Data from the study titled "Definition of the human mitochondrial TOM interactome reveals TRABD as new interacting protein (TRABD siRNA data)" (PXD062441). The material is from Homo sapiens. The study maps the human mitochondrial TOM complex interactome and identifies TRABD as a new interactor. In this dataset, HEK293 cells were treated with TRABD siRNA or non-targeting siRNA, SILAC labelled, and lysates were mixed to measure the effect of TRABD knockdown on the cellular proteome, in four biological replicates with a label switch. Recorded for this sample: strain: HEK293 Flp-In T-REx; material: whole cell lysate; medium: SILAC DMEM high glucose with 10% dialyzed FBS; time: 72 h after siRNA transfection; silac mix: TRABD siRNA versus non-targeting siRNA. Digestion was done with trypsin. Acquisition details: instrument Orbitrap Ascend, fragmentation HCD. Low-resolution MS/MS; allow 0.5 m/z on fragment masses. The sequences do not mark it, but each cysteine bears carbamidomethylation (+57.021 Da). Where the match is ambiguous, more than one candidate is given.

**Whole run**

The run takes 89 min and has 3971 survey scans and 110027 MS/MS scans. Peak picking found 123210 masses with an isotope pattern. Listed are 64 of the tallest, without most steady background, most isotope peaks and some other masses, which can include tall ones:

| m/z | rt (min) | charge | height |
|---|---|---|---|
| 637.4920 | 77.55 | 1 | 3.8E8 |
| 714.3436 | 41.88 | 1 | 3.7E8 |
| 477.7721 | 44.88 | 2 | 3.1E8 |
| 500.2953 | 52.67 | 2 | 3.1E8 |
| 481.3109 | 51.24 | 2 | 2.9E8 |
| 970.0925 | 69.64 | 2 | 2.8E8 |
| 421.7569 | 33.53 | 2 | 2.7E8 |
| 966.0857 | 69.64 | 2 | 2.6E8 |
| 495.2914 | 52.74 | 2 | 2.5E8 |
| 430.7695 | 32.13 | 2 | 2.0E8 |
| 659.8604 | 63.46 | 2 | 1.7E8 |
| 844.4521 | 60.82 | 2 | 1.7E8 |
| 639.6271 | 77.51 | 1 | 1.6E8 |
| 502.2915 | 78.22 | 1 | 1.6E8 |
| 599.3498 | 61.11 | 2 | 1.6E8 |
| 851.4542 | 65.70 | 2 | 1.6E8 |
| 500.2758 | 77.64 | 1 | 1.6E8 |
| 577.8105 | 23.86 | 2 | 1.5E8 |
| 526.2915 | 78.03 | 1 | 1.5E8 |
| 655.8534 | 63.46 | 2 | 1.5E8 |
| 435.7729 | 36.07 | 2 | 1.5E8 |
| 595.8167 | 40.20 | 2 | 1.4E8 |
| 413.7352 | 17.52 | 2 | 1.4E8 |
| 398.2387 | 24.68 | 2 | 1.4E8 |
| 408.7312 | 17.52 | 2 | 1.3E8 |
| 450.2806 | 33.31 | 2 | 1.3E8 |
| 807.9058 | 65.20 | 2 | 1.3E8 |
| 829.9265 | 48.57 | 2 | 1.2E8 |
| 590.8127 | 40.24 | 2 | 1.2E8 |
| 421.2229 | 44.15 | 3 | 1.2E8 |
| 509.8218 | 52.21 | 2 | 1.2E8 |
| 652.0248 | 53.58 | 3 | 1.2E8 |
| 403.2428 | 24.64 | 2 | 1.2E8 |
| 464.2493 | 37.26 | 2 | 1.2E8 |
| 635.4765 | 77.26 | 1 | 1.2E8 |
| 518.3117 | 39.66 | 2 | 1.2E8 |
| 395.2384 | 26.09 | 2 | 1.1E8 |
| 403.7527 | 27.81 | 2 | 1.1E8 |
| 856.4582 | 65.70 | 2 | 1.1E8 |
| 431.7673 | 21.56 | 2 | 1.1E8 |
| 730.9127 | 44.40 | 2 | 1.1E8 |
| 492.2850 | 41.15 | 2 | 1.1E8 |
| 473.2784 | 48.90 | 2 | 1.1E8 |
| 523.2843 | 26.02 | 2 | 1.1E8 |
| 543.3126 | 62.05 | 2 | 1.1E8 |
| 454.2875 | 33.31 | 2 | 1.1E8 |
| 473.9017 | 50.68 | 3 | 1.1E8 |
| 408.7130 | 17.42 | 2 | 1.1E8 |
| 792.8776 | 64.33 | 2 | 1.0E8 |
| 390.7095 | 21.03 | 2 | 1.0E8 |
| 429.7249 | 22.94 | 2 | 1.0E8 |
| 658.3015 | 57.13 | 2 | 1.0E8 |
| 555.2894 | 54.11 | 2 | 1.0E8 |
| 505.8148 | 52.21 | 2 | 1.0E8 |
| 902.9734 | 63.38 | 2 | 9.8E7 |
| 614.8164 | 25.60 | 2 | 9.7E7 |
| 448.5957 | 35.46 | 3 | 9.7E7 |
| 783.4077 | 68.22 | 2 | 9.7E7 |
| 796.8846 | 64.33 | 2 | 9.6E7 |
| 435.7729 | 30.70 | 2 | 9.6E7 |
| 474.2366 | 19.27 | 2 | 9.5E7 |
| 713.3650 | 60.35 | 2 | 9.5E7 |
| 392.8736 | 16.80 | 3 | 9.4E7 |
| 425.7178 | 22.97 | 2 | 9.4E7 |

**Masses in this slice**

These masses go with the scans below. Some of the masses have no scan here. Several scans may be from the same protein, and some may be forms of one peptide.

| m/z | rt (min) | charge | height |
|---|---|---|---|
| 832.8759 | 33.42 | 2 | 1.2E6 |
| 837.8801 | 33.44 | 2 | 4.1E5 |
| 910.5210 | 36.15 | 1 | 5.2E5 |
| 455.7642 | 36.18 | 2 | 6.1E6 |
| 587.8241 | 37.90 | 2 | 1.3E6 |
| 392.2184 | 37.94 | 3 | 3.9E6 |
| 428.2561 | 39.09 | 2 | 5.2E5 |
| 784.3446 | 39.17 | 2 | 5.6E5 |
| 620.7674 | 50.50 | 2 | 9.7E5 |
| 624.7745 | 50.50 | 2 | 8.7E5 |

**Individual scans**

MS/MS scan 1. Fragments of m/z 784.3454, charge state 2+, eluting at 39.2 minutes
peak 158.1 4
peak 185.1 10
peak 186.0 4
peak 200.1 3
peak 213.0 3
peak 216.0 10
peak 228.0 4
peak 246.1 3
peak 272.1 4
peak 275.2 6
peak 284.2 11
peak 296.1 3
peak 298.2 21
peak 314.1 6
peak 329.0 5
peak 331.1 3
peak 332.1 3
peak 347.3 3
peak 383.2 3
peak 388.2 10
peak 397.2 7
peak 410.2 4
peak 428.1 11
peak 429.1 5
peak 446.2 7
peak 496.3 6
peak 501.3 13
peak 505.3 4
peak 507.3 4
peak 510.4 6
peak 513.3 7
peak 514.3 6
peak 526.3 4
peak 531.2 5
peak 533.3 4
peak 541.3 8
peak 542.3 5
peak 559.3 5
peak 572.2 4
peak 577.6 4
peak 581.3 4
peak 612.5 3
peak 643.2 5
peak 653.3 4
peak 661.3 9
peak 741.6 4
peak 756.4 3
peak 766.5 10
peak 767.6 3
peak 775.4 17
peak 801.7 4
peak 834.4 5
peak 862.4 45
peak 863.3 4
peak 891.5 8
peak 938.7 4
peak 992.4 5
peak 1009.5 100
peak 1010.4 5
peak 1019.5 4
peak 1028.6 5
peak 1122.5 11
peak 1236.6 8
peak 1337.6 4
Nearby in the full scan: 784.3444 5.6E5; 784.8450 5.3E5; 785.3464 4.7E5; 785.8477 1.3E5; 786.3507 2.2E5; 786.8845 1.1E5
First choice: ETTNIFSNCGCVR(+10.01)
Chance of being right: 99%
Lower-ranked matches: -
Source protein: Ataxin-10 (ATXN10, Q9UBB4)
Annotation: y8 = 1009.5, y7 = 862.4, y4 = 501.3, b4-H2O = 428.1, y9 = 1122.5, y2 = 284.2, y1 = 185.1, y6++ = 388.2, y5 = 661.3, b5-H2O = 541.3, y10 = 1236.6, b4 = 446.2, b3-H2O = 314.1, y8 isotope = 1010.4, y5-H2O = 643.2, a5 = 531.2, b5 = 559.3, y8-NH3 = 992.4, y8++ = 505.3, y7 isotope = 863.3, y11 = 1337.6, b2-H2O = 213.0

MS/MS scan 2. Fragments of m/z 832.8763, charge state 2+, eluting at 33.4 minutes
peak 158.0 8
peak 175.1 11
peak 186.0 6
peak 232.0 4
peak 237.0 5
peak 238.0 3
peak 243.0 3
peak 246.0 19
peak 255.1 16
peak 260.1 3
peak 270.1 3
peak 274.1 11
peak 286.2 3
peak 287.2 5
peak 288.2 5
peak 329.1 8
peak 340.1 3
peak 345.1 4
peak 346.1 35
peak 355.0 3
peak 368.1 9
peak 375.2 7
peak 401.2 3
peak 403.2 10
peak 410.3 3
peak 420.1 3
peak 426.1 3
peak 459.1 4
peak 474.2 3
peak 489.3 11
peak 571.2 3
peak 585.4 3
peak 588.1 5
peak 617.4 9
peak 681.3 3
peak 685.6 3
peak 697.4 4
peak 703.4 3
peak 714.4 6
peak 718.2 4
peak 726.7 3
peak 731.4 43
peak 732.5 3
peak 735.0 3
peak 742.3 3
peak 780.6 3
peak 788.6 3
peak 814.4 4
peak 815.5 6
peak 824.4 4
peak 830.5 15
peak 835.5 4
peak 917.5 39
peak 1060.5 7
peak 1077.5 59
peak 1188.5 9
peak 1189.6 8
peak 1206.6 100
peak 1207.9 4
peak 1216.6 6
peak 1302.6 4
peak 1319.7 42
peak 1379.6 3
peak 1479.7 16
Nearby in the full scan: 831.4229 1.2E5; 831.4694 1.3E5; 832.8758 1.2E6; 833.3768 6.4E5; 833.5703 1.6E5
First choice: NACIECSVNQNSIR
Chance of being right: 99%
Lower-ranked matches: -
Source protein: Ataxin-10 (ATXN10, Q9UBB4)
Annotation: y10 = 1206.6, y9 = 1077.5, y6 = 731.4, y11 = 1319.7, y8 = 917.5, b3 = 346.1, y12 = 1479.7, y7 = 830.5, y4 = 489.3, y1 = 175.1, y10-H2O = 1188.5, y5 = 617.4, b3-NH3 = 329.1, y9-NH3 = 1060.5, y3 = 375.2, b2 = 186.0, y6-NH3 = 714.4, b5 = 588.1, y2 = 288.2, b4 = 459.1, y11-NH3 = 1302.6, y6 isotope = 732.5, b5-NH3 = 571.2

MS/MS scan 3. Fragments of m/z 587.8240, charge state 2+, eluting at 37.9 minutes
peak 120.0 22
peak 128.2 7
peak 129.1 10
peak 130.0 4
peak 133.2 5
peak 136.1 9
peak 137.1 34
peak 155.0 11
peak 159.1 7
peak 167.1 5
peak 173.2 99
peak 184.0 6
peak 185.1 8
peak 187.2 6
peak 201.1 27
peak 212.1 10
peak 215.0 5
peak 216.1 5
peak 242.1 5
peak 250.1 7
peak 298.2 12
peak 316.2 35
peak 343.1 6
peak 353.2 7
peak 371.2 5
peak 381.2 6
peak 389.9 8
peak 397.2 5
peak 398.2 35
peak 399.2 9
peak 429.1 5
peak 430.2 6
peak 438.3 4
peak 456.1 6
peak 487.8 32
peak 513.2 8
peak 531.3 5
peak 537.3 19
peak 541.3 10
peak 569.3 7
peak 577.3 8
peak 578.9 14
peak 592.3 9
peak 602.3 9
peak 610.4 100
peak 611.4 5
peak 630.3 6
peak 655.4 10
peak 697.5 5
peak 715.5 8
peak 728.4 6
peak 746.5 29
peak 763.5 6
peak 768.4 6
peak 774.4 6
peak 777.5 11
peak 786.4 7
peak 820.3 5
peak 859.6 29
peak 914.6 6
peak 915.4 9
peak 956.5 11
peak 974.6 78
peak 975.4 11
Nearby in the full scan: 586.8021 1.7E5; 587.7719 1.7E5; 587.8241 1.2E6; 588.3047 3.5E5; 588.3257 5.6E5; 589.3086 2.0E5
First choice: TVDLK(+8.01)PDWGK(+8.01)
Chance of being right: 99%
Lower-ranked matches: -
Source protein: Stress-induced-phosphoprotein 1 (STIP1, P31948)
Annotation: y5 = 610.4, a2 = 173.2, y8 = 974.6, b3 = 316.2, y3 = 398.2, y1-H2O = 137.1, y8++ = 487.8, y7 = 859.6, y6 = 746.5, b2 = 201.1, y9++ or a5 = 537.3, prec-H2O++ = 578.9, b3-H2O = 298.2, b7 = 777.5, y8-H2O = 956.5, y8 isotope = 975.4, y2 = 212.1, y5-H2O = 592.3, y3 isotope = 399.2, y4 = 513.2, immonium W = 159.1, y3-NH3 = 381.2, y6-H2O = 728.4, y5 isotope = 611.4, b4 = 429.1

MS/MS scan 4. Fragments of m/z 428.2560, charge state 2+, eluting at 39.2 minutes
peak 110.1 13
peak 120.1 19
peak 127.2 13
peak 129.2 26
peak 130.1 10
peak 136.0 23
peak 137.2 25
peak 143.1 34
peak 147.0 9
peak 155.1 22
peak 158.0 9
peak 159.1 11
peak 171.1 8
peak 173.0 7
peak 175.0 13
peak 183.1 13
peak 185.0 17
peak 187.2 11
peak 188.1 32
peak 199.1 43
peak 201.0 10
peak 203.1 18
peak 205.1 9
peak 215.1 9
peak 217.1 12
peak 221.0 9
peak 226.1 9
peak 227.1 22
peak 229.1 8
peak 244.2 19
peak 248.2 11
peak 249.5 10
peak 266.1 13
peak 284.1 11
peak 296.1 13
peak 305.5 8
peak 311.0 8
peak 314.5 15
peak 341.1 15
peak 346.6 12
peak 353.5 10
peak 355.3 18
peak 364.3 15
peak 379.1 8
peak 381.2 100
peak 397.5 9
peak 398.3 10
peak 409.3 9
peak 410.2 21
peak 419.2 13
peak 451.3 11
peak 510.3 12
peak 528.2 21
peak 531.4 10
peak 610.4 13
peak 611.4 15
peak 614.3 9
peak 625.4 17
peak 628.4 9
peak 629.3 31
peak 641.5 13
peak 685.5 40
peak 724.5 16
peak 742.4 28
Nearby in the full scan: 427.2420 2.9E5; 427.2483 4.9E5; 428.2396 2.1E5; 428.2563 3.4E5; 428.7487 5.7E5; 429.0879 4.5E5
First choice: ILTFPEK(+8.01)
Chance of being right: 99%
Lower-ranked matches: -
Source protein: DNA-directed RNA polymerase III subunit RPC1 (POLR3A, O14802)
Annotation: y3 = 381.2, a2 = 199.1, y5 = 629.3, y6 = 742.4, y1-H2O = 137.2, b2 = 227.1, y1 = 155.1, y4 = 528.2, immonium F = 120.1, prec-H2O++ = 419.2, y4-H2O = 510.3, y2 = 284.1

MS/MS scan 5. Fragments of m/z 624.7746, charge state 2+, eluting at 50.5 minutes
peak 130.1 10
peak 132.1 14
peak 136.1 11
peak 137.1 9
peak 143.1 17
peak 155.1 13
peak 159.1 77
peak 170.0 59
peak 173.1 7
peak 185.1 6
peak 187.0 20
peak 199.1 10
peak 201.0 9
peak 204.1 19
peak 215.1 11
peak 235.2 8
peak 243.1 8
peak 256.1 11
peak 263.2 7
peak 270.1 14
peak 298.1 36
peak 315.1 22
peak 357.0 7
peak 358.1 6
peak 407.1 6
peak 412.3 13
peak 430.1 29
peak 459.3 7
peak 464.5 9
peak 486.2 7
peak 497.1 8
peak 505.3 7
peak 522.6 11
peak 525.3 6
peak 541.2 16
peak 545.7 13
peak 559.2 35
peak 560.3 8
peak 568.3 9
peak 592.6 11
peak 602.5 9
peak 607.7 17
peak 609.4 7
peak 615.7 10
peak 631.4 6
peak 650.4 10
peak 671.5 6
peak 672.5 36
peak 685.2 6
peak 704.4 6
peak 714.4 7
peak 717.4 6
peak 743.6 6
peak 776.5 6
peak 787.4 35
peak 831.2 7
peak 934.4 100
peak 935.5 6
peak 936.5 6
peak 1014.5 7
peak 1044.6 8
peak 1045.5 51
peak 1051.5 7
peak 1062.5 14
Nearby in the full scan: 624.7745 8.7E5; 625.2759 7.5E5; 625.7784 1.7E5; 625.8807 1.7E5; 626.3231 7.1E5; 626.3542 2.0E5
First choice: WQFDIECDK(+8.01)
Chance of being right: 99%
Lower-ranked matches: -
Source protein: Mitotic spindle assembly checkpoint protein MAD2A (MAD2L1, Q13257)
Annotation: y7 = 934.4, y5 = 672.5, b2-NH3 = 298.1, y4 = 559.2, y6 = 787.4, y3 = 430.1, b2 = 315.1, y4-H2O = 541.2, y2 = 270.1, y8 = 1062.5, y1 = 155.1, prec-H2O++ = 615.7, y4 isotope = 560.3, y7 isotope = 935.5

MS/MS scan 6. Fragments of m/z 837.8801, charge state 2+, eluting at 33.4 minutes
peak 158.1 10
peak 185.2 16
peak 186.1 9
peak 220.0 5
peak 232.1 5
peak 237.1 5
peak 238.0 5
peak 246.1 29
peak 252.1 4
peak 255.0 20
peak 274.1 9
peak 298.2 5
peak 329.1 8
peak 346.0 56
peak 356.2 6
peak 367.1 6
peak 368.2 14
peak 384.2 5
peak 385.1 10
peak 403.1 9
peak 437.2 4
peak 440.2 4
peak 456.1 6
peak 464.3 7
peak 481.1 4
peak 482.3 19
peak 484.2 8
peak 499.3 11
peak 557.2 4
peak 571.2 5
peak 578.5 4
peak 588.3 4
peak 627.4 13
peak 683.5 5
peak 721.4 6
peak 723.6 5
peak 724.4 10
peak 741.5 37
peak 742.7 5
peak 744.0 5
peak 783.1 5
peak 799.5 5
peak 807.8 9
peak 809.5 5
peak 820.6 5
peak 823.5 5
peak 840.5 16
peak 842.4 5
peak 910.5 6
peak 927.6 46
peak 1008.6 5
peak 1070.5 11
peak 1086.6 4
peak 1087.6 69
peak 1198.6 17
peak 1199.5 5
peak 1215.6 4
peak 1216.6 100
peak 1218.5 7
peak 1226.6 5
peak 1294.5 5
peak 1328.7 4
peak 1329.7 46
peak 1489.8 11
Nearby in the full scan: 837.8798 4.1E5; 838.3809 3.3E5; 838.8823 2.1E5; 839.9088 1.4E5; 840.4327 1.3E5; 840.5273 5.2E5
Compared with scan 2, this peptide measures about 10.01 Da heavier. The peaks in common include scan 2's b2, b3 and b5. Moved by the same mass: that scan's y1 to 185.2, y2 to 298.2, y3 to 385.1, y4 to 499.3, y5 to 627.4.
First choice: NACIECSVNQNSIR(+10.01)
Chance of being right: 99%
Lower-ranked matches: -
Source protein: Ataxin-10 (ATXN10, Q9UBB4)
Annotation: y10 = 1216.6, y9 = 1087.6, b3 = 346.0, y11 = 1329.7, y8 = 927.6, y6 = 741.5, y4-NH3 = 482.3, y10-H2O = 1198.6, y1 = 185.2, y7 = 840.5, y3-NH3 = 368.2, y5 = 627.4, y9-NH3 = 1070.5, y4 = 499.3, y12 = 1489.8, a2 = 158.1, y6-NH3 = 724.4, y3 = 385.1, b2 = 186.1, b3-NH3 = 329.1, y8++ = 464.3, y8-NH3 = 910.5, b5-NH3 = 571.2, y2 = 298.2, y7-NH3 = 823.5, y6 isotope = 742.7, b5 = 588.3

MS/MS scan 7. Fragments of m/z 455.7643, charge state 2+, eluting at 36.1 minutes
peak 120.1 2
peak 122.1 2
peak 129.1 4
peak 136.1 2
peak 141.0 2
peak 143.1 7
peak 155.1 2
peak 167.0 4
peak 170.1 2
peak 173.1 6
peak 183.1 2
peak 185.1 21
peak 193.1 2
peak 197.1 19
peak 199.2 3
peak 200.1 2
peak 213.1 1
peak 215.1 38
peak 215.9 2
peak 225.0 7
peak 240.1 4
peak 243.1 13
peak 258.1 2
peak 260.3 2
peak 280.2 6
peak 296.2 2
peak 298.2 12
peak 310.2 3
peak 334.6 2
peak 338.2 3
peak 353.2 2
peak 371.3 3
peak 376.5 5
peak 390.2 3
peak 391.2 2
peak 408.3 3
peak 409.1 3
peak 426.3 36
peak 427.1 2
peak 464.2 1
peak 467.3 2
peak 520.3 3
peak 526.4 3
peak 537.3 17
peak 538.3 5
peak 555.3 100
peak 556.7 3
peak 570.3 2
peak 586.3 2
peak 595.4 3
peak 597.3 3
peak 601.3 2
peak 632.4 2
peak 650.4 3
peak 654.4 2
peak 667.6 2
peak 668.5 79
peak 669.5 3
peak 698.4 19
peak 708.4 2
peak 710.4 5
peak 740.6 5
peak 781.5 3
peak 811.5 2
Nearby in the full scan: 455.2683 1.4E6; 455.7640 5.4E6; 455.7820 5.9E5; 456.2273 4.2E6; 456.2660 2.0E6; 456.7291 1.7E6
First choice: ELIEQLR(+10.01)
Chance of being right: 99%
Lower-ranked matches: -
Source protein: Stress-induced-phosphoprotein 1 (STIP1, P31948) (or a close relative)
Annotation: y4 = 555.3, y5 = 668.5, a2 = 215.1, y3 = 426.3, y1 = 185.1, a6 = 698.4, y4-H2O = 537.3, b2 = 243.1, y2 = 298.2, b2-H2O = 225.0, y2-H2O = 280.2, y1-H2O = 167.0, y3-H2O = 408.3, y6 = 781.5, y5-H2O = 650.4, b3-H2O = 338.2, y5 isotope = 669.5, y3 isotope = 427.1

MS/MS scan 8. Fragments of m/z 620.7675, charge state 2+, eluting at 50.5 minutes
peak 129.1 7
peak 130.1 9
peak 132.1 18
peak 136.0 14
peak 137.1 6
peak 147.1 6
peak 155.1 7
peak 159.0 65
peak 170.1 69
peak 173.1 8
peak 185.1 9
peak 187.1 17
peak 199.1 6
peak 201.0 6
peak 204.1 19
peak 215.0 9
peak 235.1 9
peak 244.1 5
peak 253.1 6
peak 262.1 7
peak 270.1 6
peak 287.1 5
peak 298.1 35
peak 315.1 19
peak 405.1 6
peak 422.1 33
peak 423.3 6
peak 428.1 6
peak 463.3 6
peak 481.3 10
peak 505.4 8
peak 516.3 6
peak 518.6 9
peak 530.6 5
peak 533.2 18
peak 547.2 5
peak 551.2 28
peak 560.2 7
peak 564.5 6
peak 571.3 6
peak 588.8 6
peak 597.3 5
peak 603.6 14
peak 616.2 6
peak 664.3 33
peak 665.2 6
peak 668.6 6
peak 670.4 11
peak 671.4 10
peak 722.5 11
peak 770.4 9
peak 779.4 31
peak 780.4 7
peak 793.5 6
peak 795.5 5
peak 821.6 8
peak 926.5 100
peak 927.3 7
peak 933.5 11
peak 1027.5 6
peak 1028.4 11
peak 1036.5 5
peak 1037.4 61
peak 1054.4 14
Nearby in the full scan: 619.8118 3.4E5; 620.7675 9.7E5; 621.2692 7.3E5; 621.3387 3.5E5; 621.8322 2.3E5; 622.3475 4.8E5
Relative to scan 5, the neutral mass is about 8.01 Da lighter. Shared peaks include that scan's b2. Moved by the same mass: scan 5's y1 to 147.1, y2 to 262.1, y3 to 422.1, y4 to 551.2, y5 to 664.3.
First choice: WQFDIECDK
Chance of being right: 99%
Lower-ranked matches: -
Source protein: Mitotic spindle assembly checkpoint protein MAD2A (MAD2L1, Q13257)
Annotation: y7 = 926.5, y8-NH3 = 1037.4, b2-NH3 = 298.1, y3 = 422.1, y5 = 664.3, y6 = 779.4, y4 = 551.2, b2 = 315.1, y4-H2O = 533.2, y8 = 1054.4, y1-NH3 = 130.1, y2 = 262.1, b4-NH3 = 560.2, y7 isotope = 927.3, y6 isotope = 780.4, y1-H2O = 129.1, y3-NH3 = 405.1, y5 isotope = 665.2, y1 = 147.1, y8-H2O = 1036.5, y2-H2O = 244.1, a2 = 287.1

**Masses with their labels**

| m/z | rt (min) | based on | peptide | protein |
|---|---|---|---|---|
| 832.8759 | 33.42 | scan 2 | NACIECSVNQNSIR | ATXN10 |
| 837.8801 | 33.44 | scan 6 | NACIECSVNQNSIR(+10.01) | ATXN10 |
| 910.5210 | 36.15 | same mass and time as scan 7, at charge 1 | ELIEQLR(+10.01) | STIP1 (or a close relative) |
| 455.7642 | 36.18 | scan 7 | ELIEQLR(+10.01) | STIP1 (or a close relative) |
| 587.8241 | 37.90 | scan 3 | TVDLK(+8.01)PDWGK(+8.01) | STIP1 |
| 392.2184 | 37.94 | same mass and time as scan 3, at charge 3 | TVDLK(+8.01)PDWGK(+8.01) | STIP1 |
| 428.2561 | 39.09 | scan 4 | ILTFPEK(+8.01) | POLR3A |
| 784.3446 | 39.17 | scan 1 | ETTNIFSNCGCVR(+10.01) | ATXN10 |
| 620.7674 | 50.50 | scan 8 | WQFDIECDK | MAD2L1 |
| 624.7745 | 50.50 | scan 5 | WQFDIECDK(+8.01) | MAD2L1 |

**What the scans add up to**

- Scans 1, 2 and 6: 2 peptides of Ataxin-10 (ATXN10, Q9UBB4). These scans cover residues 90-103 and 346-358 of its 475 residues.
- Scans 3 and 7: 2 peptides of Stress-induced-phosphoprotein 1 (STIP1, P31948). These scans cover residues 64-73 and 154-160 of its 543 residues. 1 of the peptides could also come from a close relative.